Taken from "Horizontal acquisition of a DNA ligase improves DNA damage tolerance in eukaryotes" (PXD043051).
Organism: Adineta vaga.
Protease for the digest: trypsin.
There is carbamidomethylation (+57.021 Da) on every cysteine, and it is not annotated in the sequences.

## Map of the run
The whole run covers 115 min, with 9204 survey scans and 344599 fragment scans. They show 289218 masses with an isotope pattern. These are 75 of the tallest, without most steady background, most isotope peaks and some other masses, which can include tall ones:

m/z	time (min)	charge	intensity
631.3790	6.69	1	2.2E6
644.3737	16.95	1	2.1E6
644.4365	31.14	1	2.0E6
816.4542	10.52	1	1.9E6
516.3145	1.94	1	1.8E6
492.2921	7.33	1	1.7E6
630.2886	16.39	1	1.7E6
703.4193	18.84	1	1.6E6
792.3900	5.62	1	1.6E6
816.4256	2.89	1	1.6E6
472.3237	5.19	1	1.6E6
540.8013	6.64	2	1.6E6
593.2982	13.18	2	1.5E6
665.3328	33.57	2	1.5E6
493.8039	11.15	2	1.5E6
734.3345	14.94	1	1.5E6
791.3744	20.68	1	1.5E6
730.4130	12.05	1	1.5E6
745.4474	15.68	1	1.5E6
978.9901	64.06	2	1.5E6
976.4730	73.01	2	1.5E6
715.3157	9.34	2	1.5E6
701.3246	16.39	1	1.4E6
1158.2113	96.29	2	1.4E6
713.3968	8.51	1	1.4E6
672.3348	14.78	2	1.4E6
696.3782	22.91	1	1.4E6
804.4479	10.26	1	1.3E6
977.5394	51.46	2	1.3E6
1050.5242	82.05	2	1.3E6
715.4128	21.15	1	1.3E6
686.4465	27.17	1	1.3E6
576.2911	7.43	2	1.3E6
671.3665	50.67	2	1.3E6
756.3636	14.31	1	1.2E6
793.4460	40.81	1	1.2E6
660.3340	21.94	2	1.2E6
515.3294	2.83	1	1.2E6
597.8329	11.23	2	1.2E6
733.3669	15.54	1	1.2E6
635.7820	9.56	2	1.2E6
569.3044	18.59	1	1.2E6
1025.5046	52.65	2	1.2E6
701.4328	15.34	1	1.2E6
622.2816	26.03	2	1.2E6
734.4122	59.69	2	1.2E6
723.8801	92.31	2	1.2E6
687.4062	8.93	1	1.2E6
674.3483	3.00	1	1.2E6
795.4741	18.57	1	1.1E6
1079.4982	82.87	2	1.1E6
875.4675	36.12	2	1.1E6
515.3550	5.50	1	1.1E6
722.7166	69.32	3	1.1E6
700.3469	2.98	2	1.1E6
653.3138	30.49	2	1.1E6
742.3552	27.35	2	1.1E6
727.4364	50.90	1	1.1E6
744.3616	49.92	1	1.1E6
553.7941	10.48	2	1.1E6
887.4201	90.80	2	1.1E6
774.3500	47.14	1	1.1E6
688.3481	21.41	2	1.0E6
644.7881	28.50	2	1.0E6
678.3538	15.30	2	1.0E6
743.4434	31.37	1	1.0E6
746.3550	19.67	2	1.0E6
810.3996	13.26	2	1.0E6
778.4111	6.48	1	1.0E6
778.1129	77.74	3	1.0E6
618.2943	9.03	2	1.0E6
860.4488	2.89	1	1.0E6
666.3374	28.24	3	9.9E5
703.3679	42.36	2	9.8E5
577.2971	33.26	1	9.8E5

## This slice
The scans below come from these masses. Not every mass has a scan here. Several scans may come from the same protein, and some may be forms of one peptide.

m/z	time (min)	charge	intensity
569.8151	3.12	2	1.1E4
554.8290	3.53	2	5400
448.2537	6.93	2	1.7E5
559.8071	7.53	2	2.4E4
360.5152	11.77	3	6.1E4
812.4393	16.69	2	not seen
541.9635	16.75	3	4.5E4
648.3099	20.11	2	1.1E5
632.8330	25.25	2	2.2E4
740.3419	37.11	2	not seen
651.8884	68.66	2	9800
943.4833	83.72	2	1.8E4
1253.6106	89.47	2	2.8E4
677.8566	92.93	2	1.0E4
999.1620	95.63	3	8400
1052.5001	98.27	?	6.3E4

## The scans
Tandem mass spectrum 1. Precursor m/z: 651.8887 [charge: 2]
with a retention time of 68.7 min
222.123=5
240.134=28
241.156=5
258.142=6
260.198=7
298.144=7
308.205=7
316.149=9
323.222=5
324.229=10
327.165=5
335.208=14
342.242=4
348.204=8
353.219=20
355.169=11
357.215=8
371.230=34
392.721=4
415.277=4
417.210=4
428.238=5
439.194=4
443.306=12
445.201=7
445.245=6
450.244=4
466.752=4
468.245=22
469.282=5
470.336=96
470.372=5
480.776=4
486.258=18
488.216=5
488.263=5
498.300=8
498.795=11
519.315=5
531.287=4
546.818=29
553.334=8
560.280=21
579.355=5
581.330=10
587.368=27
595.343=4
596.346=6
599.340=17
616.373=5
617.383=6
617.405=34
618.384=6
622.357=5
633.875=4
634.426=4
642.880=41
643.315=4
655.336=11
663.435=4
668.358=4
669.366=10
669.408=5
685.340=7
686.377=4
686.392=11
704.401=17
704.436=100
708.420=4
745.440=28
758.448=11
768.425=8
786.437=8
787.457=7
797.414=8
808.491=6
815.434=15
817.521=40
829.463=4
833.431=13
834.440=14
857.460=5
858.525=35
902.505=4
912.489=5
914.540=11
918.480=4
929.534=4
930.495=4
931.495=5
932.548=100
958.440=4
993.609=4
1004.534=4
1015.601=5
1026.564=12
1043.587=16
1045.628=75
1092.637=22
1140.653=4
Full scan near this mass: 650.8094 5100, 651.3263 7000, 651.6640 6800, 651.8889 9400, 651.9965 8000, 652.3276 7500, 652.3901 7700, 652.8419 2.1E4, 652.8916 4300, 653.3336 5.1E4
Putative peptide: EKLDLSFPLIK
Estimated confidence: 99%
Could also be: none found
From: Uncharacterized protein (EDS130_LOCUS33835, A0A815HYM4, Adineta ricciae)
Assignments: b2-H2O = 240.134 | y2 = 260.198 | DLS internal = 316.149 | PLI internal = 324.229 | b3-H2O = 353.219 | KLD internal = 357.215 | b3 = 371.230 | LSFP internal = 445.245 | b4-H2O = 468.245 | y4 = 470.336 | b4 = 486.258 | b5-H2O = 581.330 | y10++ = 587.368 | b5 = 599.340 | y5 = 617.405 | parent-H2O++ = 642.880 | b6-H2O = 668.358 | b6 = 686.377 | y6 = 704.436 | b7-H2O = 815.434 | y7 = 817.521 | a8 = 902.505 | b8-H2O = 912.489 | y8-H2O = 914.540 | b8 = 930.495 | b8 iso1 = 931.495 | y8 = 932.548 | b9-NH3 = 1026.564 | b9 = 1043.587 | y9 = 1045.628

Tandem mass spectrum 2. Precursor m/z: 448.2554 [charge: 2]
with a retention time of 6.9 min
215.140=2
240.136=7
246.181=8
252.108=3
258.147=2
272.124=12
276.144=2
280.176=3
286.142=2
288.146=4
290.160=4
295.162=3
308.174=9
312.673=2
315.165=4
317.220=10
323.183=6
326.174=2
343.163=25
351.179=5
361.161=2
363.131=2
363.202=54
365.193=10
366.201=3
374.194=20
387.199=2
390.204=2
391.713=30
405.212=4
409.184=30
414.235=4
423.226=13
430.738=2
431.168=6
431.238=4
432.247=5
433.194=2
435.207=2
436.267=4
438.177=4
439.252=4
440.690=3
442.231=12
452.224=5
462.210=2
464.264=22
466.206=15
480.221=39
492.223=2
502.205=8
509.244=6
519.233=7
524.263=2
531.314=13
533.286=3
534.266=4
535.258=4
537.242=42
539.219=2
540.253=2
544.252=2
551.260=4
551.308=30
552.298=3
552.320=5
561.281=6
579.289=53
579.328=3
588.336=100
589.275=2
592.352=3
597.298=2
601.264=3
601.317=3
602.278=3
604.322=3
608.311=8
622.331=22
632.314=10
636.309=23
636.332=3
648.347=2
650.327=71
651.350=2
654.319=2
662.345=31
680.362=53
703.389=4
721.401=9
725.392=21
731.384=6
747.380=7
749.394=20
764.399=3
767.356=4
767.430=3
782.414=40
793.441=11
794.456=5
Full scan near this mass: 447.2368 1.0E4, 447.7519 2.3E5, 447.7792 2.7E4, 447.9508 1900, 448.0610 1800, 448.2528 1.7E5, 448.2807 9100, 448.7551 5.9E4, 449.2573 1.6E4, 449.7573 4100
Putative peptide: IGHGVDAVK
Estimated confidence: 99%
Could also be: none found
From: Uncharacterized protein (BJG266_LOCUS2850, A0A813PZA9, Adineta steineri)
Assignments: y2 = 246.181 | GHG internal = 252.108 | GVD internal = 272.124 | a3 = 280.176 | VDA internal = 286.142 | b3-H2O = 290.160 | b3 = 308.174 | y3 = 317.220 | GVDA internal = 343.163 | GHGV internal = 351.179 | y7++ = 363.202 | b4 = 365.193 | b8-H2O++ = 366.201 | y8++ = 391.713 | HGVD internal = 409.184 | y4-H2O = 414.235 | y4 = 432.247 | a5 = 436.267 | parent-H2O++ = 439.252 | b5 = 464.264 | y5 = 531.314 | b6-H2O = 561.281 | b6 = 579.289 | y6 = 588.336 | a7 = 622.331 | b7-H2O = 632.314 | b7 = 650.327 | a8 = 721.401 | y7 = 725.392 | b8-H2O = 731.384 | b8 = 749.394 | y8-H2O = 764.399 | y8 = 782.414

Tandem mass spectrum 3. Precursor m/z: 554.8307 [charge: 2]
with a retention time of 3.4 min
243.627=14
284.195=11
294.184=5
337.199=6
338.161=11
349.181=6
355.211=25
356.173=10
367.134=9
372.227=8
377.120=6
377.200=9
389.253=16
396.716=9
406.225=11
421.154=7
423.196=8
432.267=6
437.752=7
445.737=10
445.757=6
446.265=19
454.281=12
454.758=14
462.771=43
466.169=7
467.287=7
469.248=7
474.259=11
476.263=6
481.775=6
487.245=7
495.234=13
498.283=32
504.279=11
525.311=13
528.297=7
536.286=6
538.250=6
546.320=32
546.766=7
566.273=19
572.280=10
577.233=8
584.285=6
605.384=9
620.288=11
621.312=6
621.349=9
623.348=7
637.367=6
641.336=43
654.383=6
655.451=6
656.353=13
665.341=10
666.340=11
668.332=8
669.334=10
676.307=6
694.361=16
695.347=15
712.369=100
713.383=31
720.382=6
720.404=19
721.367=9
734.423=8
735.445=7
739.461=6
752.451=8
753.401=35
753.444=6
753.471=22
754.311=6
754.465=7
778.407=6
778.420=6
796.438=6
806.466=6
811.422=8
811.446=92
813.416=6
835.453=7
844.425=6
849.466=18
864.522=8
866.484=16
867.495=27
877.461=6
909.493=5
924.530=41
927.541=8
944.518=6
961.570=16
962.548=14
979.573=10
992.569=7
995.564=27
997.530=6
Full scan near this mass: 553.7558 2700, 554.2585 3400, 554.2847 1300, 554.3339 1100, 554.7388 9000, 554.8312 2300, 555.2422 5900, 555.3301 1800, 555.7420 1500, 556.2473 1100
Putative peptide: IALVAHDNKK
Estimated confidence: 90%
Could also be: IAIVAHDNKK, 10%
From: MGS-like domain-containing protein (EDS130_LOCUS30811, A0A815BIH4, Adineta ricciae)
Assignments (top candidate): b6-H2O++ = 294.184 | HDN internal = 367.134 | y3-NH3 = 372.227 | y3 = 389.253 | y7++ = 406.225 | y8++ = 462.771 | b9++ = 481.775 | y4-NH3 = 487.245 | HDNK internal = 495.234 | y9++ = 498.283 | y4 = 504.279 | parent-NH3++ = 546.320 | b6 = 605.384 | y5 = 641.336 | y6-H2O = 694.361 | y6-NH3 = 695.347 | y6 = 712.369 | b7 = 720.404 | y7 = 811.446 | y8 = 924.530 | b9-H2O = 944.518 | b9 = 962.548 | y9 = 995.564

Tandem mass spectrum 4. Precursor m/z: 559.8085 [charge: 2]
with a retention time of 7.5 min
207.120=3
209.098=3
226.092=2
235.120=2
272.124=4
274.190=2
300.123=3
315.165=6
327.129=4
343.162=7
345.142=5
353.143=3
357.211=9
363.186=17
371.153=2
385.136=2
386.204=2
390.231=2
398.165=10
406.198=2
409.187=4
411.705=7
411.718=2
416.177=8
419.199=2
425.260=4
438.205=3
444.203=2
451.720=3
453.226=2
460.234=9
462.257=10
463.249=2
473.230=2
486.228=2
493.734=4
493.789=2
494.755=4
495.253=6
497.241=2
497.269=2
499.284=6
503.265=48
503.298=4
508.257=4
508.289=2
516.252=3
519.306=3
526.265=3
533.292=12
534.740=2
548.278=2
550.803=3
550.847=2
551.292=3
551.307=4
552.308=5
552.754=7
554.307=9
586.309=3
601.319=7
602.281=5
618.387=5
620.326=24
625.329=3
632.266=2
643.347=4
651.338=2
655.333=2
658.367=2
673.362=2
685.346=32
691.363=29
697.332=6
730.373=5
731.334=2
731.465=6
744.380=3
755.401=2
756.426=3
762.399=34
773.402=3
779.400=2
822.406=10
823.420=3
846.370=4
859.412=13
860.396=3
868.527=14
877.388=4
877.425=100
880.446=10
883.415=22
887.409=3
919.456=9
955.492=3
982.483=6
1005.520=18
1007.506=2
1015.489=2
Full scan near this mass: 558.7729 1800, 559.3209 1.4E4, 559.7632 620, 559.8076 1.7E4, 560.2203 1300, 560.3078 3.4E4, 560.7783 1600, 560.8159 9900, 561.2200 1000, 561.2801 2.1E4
Putative peptide: IKDAASAVSEK
Estimated confidence: 99%
Could also be: none found
From: Uncharacterized protein (BJG266_LOCUS2850, A0A813PZA9, Adineta steineri)
Assignments: KDA internal = 315.165 | DAAS internal = 345.142 | b3 = 357.211 | y3 = 363.186 | KDAA internal = 386.204 | y4 = 462.257 | y10-NH3++ = 494.755 | b5 = 499.284 | y10++ = 503.265 | y5 = 533.292 | parent-H2O++ = 550.803 | parent-NH3++ = 551.292 | parent-H2O++ iso1 = 551.307 | y6 = 620.326 | y7 = 691.363 | y8-H2O = 744.380 | b8 = 756.426 | y8 = 762.399 | y9-H2O = 859.412 | y9-NH3 = 860.396 | y9 = 877.425 | y10 = 1005.520

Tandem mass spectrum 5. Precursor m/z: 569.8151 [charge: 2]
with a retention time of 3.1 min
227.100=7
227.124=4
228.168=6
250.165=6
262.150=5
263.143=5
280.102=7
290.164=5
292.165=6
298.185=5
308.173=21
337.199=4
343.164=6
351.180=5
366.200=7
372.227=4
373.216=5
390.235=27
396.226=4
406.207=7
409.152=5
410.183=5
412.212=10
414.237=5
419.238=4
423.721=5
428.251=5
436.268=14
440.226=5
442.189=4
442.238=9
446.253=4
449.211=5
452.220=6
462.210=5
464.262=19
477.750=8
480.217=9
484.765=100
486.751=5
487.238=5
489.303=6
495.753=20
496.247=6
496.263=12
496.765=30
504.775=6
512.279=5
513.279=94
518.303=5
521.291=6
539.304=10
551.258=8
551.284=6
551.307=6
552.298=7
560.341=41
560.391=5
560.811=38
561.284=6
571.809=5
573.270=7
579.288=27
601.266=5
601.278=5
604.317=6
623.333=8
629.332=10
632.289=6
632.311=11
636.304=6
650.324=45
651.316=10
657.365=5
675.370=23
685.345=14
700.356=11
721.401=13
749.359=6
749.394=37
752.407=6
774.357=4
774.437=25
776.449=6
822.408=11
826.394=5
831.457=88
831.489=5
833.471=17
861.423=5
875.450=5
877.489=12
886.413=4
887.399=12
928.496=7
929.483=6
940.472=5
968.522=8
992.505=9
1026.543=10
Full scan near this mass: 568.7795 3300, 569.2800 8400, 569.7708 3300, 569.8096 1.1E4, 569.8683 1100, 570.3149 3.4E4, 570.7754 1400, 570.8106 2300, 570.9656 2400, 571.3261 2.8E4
Relative to scan 2, the neutral mass is about 243.12 Da heavier. The peaks in common include scan 2's b3, b5, b6, b7 and b8. Shifted by that mass: scan 2's y2 to 489.303 (y4 here), y3 to 560.341 (y5 here), y4 to 675.370 (y6 here), y5 to 774.437 (y7 here), y6 to 831.457 (y8 here).
Putative peptide: IGHGVDAVKDK
Estimated confidence: 99%
Could also be: none found
From: Uncharacterized protein (BJG266_LOCUS2850, A0A813PZA9, Adineta steineri)
Assignments: b3-H2O = 290.164 | b3 = 308.173 | GVDA internal = 343.164 | GHGV internal = 351.180 | b8-H2O++ = 366.200 | y3-H2O = 372.227 | y3 = 390.235 | DAVK internal = 414.237 | a5 = 436.268 | b5-H2O = 446.253 | b5 = 464.262 | y9++ = 484.765 | y4 = 489.303 | b10++ = 496.765 | y10++ = 513.279 | y5 = 560.341 | parent-H2O++ = 560.811 | b6-H2O = 561.284 | b6 = 579.288 | b7-H2O = 632.311 | b7 = 650.324 | y6-H2O = 657.365 | y6 = 675.370 | a8 = 721.401 | b8 = 749.394 | y7 = 774.437 | y8 = 831.457 | b9 = 877.489 | y9 = 968.522 | b10 = 992.505

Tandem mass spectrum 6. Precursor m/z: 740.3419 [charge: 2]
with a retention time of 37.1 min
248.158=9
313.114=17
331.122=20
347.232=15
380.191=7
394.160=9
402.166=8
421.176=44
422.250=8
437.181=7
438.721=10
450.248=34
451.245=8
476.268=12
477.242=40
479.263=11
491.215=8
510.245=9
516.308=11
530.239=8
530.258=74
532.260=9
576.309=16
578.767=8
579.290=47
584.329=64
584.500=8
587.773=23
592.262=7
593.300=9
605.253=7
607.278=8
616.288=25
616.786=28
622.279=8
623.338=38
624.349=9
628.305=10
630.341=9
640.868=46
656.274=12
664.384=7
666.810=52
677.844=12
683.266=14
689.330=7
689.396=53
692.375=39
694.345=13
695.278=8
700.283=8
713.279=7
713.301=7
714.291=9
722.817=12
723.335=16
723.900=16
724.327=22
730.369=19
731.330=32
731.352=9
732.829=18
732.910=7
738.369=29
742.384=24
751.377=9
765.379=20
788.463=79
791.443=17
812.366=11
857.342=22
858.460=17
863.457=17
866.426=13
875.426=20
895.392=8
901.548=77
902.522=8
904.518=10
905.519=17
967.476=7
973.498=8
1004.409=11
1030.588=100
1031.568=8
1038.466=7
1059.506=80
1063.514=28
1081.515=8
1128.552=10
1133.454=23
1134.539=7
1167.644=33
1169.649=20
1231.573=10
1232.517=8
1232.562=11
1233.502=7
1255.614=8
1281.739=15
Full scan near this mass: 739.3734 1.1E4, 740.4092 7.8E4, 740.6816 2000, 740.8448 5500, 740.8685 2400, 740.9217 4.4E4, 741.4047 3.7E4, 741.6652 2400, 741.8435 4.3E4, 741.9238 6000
Putative peptide: FTGDPSHDFEVTK
Estimated confidence: 75%
Could also be: none found
Assignments: y2 = 248.158 | y3 = 347.232 | b4 = 421.176 | DPSH internal = 437.181 | y4 = 476.268 | DFEV internal = 491.215 | y9++ = 530.258 | y10-H2O++ = 578.767 | y10++ = 587.773 | b6 = 605.253 | y11-H2O++ = 607.278 | y11++ = 616.288 | y11++ iso1 = 616.786 | y5 = 623.338 | y12++ = 666.810 | parent-H2O++ = 731.330 | y6 = 738.369 | b8 = 857.342 | y7 = 875.426 | b9 = 1004.409 | y9 = 1059.506 | b10 = 1133.454 | y11 = 1231.573 | b11 = 1232.517

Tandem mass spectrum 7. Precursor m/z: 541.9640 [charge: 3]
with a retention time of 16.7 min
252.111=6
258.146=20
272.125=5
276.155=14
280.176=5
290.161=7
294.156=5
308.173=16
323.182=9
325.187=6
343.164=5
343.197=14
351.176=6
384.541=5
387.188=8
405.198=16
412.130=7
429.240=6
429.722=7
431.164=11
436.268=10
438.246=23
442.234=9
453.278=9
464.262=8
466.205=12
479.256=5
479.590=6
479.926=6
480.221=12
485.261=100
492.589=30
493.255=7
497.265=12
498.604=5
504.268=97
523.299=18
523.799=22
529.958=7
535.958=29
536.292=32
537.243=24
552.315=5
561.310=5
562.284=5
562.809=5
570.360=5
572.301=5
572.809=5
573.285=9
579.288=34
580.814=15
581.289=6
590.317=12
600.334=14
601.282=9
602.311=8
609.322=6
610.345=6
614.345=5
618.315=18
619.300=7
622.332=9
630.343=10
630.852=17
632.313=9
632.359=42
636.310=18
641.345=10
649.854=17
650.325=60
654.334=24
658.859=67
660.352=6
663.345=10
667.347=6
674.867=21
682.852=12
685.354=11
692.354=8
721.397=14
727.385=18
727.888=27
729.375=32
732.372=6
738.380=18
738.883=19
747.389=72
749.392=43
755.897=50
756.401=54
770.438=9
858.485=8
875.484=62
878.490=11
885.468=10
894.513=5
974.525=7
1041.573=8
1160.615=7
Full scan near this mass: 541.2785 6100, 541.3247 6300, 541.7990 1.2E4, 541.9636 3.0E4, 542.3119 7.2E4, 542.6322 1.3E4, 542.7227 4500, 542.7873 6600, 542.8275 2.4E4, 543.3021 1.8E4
Against scan 5, the neutral mass is about 485.25 Da heavier. Recurring here: scan 5's b3, b5, b6, b7 and b8. Moved by the same mass, divided by the ion's charge: scan 5's y3 to 875.484 (y7 here), y6 to 1160.615 (y10 here), y9++ to 727.385 (y13++ here), y10++ to 755.897 (y14++ here).
Putative peptide: IGHGVDAVKDKVEQ[Deamidated]K
Estimated confidence: 98%
Could also be: none found
From: Uncharacterized protein (BJG266_LOCUS2850, A0A813PZA9, Adineta steineri)
Assignments: GHG internal = 252.111 | y2-H2O = 258.146 | GVD internal = 272.125 | y2 = 276.155 | a3 = 280.176 | b3-H2O = 290.161 | HGV internal = 294.156 | b3 = 308.173 | GVDA internal = 343.164 | VKD internal = 343.197 | GHGV internal = 351.176 | y3-H2O = 387.188 | y3 = 405.198 | y7-H2O++ = 429.240 | a5 = 436.268 | y7++ = 438.246 | b5 = 464.262 | y13+++ = 485.261 | y4 = 504.268 | y9++ = 523.299 | y9++ iso1 = 523.799 | parent-H2O+++ = 535.958 | parent-NH3+++ = 536.292 | y10-NH3++ = 572.301 | b6 = 579.288 | y10++ = 580.814 | b12++ = 610.345 | y5-H2O = 614.345 | a7 = 622.332 | y11++ = 630.343 | b7-H2O = 632.313 | y5 = 632.359 | y12-H2O++ = 649.854 | b7 = 650.325 | y12++ = 658.859 | b13++ = 674.867 | a8 = 721.397 | y13++ = 727.385 | y13++ iso1 = 727.888 | y6-H2O = 729.375 | y6 = 747.389 | b8 = 749.392 | y14++ = 755.897 | y14++ iso1 = 756.401 | y7 = 875.484 | y10 = 1160.615

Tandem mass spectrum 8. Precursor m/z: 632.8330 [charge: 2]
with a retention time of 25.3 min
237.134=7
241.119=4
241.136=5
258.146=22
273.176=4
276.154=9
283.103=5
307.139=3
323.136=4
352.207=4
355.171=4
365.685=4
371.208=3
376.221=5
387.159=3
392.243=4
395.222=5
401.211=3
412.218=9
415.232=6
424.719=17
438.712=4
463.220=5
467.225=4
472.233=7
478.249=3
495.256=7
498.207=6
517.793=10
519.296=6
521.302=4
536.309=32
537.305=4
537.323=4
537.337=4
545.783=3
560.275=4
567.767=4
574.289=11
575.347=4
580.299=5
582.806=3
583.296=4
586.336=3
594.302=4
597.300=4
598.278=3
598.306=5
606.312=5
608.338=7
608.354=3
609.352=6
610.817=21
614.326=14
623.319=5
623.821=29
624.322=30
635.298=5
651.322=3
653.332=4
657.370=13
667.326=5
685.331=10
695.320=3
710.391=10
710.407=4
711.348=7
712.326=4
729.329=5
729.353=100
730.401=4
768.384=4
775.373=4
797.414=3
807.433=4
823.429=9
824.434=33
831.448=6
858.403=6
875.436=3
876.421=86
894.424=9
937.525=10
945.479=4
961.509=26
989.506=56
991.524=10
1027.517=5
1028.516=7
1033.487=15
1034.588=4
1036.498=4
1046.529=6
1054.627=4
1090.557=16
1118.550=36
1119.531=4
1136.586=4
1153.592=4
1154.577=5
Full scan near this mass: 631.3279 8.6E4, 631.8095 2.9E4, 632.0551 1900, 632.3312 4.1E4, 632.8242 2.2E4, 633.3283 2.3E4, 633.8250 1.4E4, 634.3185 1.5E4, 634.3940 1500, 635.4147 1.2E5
Putative peptide: TIRNEDFLEK
Estimated confidence: 98%
Could also be: none found
From: Uncharacterized protein (EDS130_LOCUS33835, A0A815HYM4, Adineta ricciae)
Assignments: y2-H2O = 258.146 | y2 = 276.154 | b7++ = 438.712 | b8++ = 495.256 | y4 = 536.309 | a5 = 586.336 | b5-NH3 = 597.300 | b5 = 614.326 | parent-H2O++ = 623.821 | parent-NH3++ = 624.322 | b6-H2O = 711.348 | b6-NH3 = 712.326 | b6 = 729.353 | b7 = 876.421 | y7 = 894.424 | a8 = 961.509 | b8 = 989.506 | y8-NH3 = 1033.487 | a9 = 1090.557 | b9 = 1118.550

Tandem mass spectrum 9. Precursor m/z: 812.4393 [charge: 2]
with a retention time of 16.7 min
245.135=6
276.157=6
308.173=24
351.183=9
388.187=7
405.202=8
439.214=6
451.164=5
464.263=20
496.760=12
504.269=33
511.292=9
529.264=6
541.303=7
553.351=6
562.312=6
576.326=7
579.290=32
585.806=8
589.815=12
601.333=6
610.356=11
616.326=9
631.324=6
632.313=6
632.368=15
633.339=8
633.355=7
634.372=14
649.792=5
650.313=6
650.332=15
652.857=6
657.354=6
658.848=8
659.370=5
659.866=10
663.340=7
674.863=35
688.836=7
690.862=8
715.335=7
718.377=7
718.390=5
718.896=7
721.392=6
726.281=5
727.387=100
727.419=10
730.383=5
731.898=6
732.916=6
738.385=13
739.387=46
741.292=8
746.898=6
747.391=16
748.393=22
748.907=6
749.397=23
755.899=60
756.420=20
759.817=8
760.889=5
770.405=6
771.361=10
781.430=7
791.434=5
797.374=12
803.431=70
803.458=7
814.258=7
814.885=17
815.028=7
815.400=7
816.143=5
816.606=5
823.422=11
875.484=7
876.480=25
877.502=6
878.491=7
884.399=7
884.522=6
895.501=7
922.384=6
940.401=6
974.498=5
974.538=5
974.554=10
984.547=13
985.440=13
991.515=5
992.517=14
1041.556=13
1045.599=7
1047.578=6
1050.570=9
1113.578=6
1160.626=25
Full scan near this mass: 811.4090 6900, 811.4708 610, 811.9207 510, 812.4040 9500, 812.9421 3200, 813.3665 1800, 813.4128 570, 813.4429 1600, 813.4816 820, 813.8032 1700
The same neutral mass as scan 7, at another charge and at about the same time. Shared peaks include scan 7's y4, y5, y6, y7, y10, y12++, y13++ and y14++.
Putative peptide: IGHGVDAVKDKVEQ[Deamidated]K
Estimated confidence: 99%
Could also be: none found
From: Uncharacterized protein (BJG266_LOCUS2850, A0A813PZA9, Adineta steineri)
Assignments: y2 = 276.157 | b3 = 308.173 | y3 = 405.202 | b5 = 464.263 | b10++ = 496.760 | y4 = 504.269 | b6 = 579.290 | b12-H2O++ = 601.333 | b7-H2O = 632.313 | y5 = 632.368 | b7 = 650.332 | y12++ = 658.848 | b13++ = 674.863 | y13-H2O++ = 718.377 | y13++ = 727.387 | b14-H2O++ = 730.383 | b14++ = 739.387 | y14-H2O++ = 746.898 | y6 = 747.391 | b8 = 749.397 | y14++ = 755.899 | parent-H2O++ = 803.431 | y7 = 875.484 | b9 = 877.502 | b10-H2O = 974.498 | y8 = 974.554 | b10 = 992.517 | y9 = 1045.599 | y10 = 1160.626

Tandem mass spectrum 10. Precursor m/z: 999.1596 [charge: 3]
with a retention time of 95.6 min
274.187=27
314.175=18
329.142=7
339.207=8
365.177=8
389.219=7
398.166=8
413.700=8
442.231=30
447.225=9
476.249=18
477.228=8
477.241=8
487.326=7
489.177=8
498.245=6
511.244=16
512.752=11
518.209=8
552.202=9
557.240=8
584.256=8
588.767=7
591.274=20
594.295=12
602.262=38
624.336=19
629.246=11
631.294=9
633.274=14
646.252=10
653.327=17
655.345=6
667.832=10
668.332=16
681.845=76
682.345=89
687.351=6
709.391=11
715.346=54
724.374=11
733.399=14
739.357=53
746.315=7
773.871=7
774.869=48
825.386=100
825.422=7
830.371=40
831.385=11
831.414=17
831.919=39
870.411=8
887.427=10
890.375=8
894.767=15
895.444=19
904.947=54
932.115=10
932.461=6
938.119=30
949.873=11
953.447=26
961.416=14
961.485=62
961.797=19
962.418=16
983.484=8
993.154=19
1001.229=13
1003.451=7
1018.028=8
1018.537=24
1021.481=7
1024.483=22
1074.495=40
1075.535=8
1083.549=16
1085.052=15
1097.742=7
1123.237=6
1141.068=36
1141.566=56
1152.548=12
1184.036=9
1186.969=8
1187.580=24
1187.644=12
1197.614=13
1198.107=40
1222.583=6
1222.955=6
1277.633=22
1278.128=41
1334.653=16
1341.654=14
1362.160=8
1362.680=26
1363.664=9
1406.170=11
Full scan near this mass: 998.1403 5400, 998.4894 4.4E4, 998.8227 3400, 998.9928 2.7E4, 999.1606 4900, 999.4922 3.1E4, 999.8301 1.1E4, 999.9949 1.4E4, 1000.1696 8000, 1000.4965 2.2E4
Putative peptide: IAEQCIDMLIFLADPLQAQPHDSDVR
Estimated confidence: 99%
Could also be: none found
From: MGS-like domain-containing protein (EDS130_LOCUS30811, A0A815BIH4, Adineta ricciae)
Assignments: y2 = 274.187 | b3 = 314.175 | y3 = 389.219 | b4 = 442.231 | FLAD internal = 447.225 | y4 = 476.249 | y8++ = 477.228 | LIFL internal = 487.326 | AEQC internal = 489.177 | y9++ = 512.752 | PHDSD internal = 552.202 | b5-H2O = 584.256 | y5 = 591.274 | b5 = 602.262 | y12++ = 681.845 | y12++ iso1 = 682.345 | a6 = 687.351 | b6 = 715.346 | y13++ = 739.357 | y14++ = 774.869 | y7 = 825.386 | b7 = 830.371 | y15++ = 831.414 | y16++ = 904.947 | y8 = 953.447 | b8 = 961.416 | y17++ = 961.485 | b8 iso1 = 962.418 | parent-H2O+++ = 993.154 | y18++ = 1018.028 | y9 = 1024.483 | b9 = 1074.495 | y19++ = 1083.549 | y20++ = 1141.068 | y20++ iso1 = 1141.566 | y10 = 1152.548 | b10 = 1187.580 | y21++ = 1197.614 | y22++ = 1277.633 | y22++ iso1 = 1278.128 | b11 = 1334.653 | y23++ = 1341.654 | y12 = 1362.680 | y24++ = 1406.170

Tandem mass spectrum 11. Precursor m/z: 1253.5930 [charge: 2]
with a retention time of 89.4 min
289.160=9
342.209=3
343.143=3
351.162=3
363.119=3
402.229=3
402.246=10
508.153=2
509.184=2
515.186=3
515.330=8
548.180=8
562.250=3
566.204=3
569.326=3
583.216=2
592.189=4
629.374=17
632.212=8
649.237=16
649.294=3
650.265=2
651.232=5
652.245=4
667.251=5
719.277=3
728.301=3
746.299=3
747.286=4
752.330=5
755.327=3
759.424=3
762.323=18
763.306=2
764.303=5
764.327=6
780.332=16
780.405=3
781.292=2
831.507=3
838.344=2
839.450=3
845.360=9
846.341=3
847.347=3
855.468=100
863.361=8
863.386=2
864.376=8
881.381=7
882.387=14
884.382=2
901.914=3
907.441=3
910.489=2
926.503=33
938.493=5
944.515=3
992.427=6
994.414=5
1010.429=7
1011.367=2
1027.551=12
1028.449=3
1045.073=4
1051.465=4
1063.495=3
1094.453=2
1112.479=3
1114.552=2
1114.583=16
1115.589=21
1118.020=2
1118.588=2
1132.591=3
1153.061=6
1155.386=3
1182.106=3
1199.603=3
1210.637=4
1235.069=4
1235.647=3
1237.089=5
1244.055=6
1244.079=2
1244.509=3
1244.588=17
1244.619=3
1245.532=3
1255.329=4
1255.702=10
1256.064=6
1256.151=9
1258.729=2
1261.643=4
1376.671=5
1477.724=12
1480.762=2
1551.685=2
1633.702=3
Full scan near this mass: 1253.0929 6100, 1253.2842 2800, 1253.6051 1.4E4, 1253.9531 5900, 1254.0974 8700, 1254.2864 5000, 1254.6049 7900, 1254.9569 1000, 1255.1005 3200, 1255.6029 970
Putative peptide: SNCFGTLTFTDFSTAPENLLDR
Estimated confidence: 90%
Could also be: none found
From: Uncharacterized protein (EDS130_LOCUS4383, A0A813P466, Adineta ricciae)
Assignments: b4 = 509.184 | b5 = 566.204 | b6-H2O = 649.237 | b6 = 667.251 | b7-H2O = 762.323 | b7-NH3 = 763.306 | b7 = 780.332 | b8-H2O = 863.361 | b8 = 881.381 | b9-H2O = 1010.429 | b9 = 1028.449 | b10-NH3 = 1112.479 | y10 = 1115.589 | y20++ = 1153.061 | b11 = 1244.509 | parent-H2O++ = 1244.588 | y11-H2O = 1244.619 | b15-NH3 = 1633.702

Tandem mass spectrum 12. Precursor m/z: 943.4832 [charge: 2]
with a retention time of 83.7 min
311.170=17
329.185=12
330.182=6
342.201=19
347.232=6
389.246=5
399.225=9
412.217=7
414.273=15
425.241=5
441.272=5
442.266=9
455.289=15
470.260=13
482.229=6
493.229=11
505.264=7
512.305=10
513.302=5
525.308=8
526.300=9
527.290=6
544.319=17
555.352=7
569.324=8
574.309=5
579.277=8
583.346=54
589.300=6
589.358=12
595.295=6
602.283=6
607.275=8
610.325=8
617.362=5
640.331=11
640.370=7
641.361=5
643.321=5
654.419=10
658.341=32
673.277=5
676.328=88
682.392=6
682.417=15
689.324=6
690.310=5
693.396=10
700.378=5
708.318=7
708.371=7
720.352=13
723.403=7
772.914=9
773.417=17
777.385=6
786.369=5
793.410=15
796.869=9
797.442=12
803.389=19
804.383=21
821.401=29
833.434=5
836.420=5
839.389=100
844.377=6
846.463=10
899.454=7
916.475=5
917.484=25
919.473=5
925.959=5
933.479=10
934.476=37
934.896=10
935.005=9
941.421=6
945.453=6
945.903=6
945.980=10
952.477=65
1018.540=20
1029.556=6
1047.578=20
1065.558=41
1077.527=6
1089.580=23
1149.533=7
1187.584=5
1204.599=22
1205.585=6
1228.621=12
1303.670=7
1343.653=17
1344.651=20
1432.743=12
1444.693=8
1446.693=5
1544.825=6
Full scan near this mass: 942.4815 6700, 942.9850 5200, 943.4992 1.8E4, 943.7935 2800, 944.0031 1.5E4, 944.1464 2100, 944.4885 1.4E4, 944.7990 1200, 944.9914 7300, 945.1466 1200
Putative peptide: LTNLTDYLIYSDDLAR
Estimated confidence: 99%
Could also be: none found
From: Flavin-containing monooxygenase (EDS130_LOCUS40269, A0A816D1P3, Adineta ricciae)
Assignments: b3-H2O = 311.170 | b3 = 329.185 | a4 = 414.273 | b4-NH3 = 425.241 | b4 = 442.266 | LTDY internal = 493.229 | DYLI internal = 505.264 | b5-H2O = 525.308 | y5 = 589.300 | b6-H2O = 640.331 | b6 = 658.341 | y6 = 676.328 | a7 = 793.410 | b7-H2O = 803.389 | b7-NH3 = 804.383 | b7 = 821.401 | y14++ = 836.420 | y7 = 839.389 | b8-H2O = 916.475 | b8 = 934.476 | y8 = 952.477 | b9-H2O = 1029.556 | b9 = 1047.578 | y9 = 1065.558 | y10 = 1228.621 | y11 = 1343.653 | y11 iso1 = 1344.651 | y12 = 1444.693

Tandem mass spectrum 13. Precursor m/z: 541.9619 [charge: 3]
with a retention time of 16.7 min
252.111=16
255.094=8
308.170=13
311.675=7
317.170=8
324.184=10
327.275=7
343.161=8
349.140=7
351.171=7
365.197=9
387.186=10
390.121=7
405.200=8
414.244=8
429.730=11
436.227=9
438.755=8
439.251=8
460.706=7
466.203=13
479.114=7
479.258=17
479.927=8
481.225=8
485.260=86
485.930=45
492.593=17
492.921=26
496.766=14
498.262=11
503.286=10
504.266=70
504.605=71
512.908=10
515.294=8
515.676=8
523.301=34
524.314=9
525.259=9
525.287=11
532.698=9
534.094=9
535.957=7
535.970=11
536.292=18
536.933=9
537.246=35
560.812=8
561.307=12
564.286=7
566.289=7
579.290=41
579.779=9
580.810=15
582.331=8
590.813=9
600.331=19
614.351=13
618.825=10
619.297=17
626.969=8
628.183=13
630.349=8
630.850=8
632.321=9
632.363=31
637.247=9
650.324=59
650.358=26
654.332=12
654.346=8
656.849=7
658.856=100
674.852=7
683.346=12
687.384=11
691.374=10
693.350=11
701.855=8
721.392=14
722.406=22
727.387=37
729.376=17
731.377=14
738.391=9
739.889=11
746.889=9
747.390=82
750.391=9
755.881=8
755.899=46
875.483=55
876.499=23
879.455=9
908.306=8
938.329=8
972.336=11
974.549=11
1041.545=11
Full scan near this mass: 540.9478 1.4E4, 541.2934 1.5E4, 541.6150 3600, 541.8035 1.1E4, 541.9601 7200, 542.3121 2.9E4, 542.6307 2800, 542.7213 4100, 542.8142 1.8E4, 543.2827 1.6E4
The same neutral mass as scan 9, at another charge and at about the same time. Recurring here: that scan's y4, y5, y6, y7, y8, y12++, y13++ and y14++.
Putative peptide: IGHGVDAVKDKVEQ[Deamidated]K
Estimated confidence: 95%
Could also be: none found
From: Uncharacterized protein (BJG266_LOCUS2850, A0A813PZA9, Adineta steineri)
Assignments: GHG internal = 252.111 | b3 = 308.170 | GVDA internal = 343.161 | b4 = 365.197 | y3-H2O = 387.186 | y3 = 405.200 | y7-NH3++ = 429.730 | b9++ = 439.251 | y8-NH3++ = 479.258 | y13+++ = 485.260 | b10++ = 496.766 | y4 = 504.266 | y9++ = 523.301 | parent-H2O+++ = 535.957 | parent-NH3+++ = 536.292 | b11++ = 560.812 | b6 = 579.290 | y10++ = 580.810 | y5-H2O = 614.351 | y11++ = 630.349 | y11++ iso1 = 630.850 | b7-H2O = 632.321 | y5 = 632.363 | b7 = 650.324 | y12++ = 658.856 | b13++ = 674.852 | y13++ = 727.387 | y6-H2O = 729.376 | b8-H2O = 731.377 | y14-H2O++ = 746.889 | y6 = 747.390 | y14++ = 755.899 | y7 = 875.483 | y8 = 974.549

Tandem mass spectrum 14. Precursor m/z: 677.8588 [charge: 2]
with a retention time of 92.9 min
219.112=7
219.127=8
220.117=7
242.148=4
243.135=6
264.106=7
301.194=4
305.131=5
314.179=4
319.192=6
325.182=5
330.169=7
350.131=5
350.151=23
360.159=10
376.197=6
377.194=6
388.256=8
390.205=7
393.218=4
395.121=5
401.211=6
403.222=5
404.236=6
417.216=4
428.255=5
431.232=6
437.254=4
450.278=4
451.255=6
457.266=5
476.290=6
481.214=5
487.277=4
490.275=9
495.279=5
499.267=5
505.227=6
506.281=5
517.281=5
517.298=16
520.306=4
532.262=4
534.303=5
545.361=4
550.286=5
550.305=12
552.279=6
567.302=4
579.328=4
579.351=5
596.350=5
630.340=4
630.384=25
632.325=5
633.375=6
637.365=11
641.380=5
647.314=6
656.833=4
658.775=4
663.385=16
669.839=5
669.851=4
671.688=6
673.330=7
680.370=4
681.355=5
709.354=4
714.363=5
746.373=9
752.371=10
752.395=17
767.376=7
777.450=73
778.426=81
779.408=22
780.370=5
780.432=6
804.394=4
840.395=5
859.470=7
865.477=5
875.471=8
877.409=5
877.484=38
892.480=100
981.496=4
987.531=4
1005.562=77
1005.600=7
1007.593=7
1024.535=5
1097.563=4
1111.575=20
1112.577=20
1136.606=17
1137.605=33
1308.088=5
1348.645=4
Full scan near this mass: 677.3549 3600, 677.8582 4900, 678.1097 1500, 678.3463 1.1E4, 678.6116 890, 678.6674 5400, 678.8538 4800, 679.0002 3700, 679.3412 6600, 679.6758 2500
Putative peptide: no confident match

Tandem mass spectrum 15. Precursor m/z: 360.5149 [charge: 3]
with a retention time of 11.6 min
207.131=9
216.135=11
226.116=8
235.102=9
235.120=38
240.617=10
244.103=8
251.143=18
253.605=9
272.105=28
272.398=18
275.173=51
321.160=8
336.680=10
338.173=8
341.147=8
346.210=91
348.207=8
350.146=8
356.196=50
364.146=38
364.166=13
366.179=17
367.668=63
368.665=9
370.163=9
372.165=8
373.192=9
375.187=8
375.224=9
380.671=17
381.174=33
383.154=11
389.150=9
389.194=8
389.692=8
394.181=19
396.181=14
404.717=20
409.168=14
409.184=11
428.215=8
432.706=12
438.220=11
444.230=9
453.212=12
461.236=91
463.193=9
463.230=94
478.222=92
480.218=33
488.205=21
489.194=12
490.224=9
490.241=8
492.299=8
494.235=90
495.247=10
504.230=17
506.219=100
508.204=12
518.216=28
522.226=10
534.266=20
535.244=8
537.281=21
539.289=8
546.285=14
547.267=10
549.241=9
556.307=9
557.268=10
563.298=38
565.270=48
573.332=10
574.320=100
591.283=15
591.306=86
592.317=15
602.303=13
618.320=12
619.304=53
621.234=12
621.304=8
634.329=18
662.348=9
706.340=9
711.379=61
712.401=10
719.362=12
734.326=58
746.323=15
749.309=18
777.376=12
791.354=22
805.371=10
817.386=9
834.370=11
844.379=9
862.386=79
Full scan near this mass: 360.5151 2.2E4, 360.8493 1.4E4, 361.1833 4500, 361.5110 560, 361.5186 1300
Putative peptide: not identified

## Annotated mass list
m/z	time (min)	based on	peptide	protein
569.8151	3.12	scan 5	IGHGVDAVKDK	Uncharacterized protein (A0A813PZA9)
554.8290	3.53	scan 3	IALVAHDNKK	MGS-like domain-containing protein (A0A815BIH4)
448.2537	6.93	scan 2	IGHGVDAVK	Uncharacterized protein (A0A813PZA9)
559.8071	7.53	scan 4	IKDAASAVSEK	Uncharacterized protein (A0A813PZA9)
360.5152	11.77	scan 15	unknown	-
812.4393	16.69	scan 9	IGHGVDAVKDKVEQ[Deamidated]K	Uncharacterized protein (A0A813PZA9)
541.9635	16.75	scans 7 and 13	IGHGVDAVKDKVEQ[Deamidated]K	Uncharacterized protein (A0A813PZA9)
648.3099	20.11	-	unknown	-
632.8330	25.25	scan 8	TIRNEDFLEK	Uncharacterized protein (A0A815HYM4)
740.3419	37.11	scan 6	FTGDPSHDFEVTK (uncertain)	-
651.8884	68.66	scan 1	EKLDLSFPLIK	Uncharacterized protein (A0A815HYM4)
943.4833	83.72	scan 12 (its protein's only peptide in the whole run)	LTNLTDYLIYSDDLAR	Flavin-containing monooxygenase (A0A816D1P3) (rests on one peptide)
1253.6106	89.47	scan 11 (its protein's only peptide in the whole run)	SNCFGTLTFTDFSTAPENLLDR	Uncharacterized protein (A0A813P466) (rests on one peptide)
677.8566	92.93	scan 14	unknown	-
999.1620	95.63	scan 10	IAEQCIDMLIFLADPLQAQPHDSDVR	MGS-like domain-containing protein (A0A815BIH4)
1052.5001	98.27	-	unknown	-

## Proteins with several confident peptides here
- Scans 1 and 8: 2 peptides of Uncharacterized protein (EDS130_LOCUS33835, A0A815HYM4, Adineta ricciae). These scans cover residues 180-190 and 318-327 of its 455 residues.
- Scans 2, 4, 5, 7, 9 and 13: 4 peptides of Uncharacterized protein (BJG266_LOCUS2850, A0A813PZA9, Adineta steineri). These scans cover residues 4-14 and 42-56 of its 147 residues.
- Scans 3 and 10: 2 peptides of MGS-like domain-containing protein (EDS130_LOCUS30811, A0A815BIH4, Adineta ricciae). These scans cover residues 18-27 and 82-107 of its 159 residues.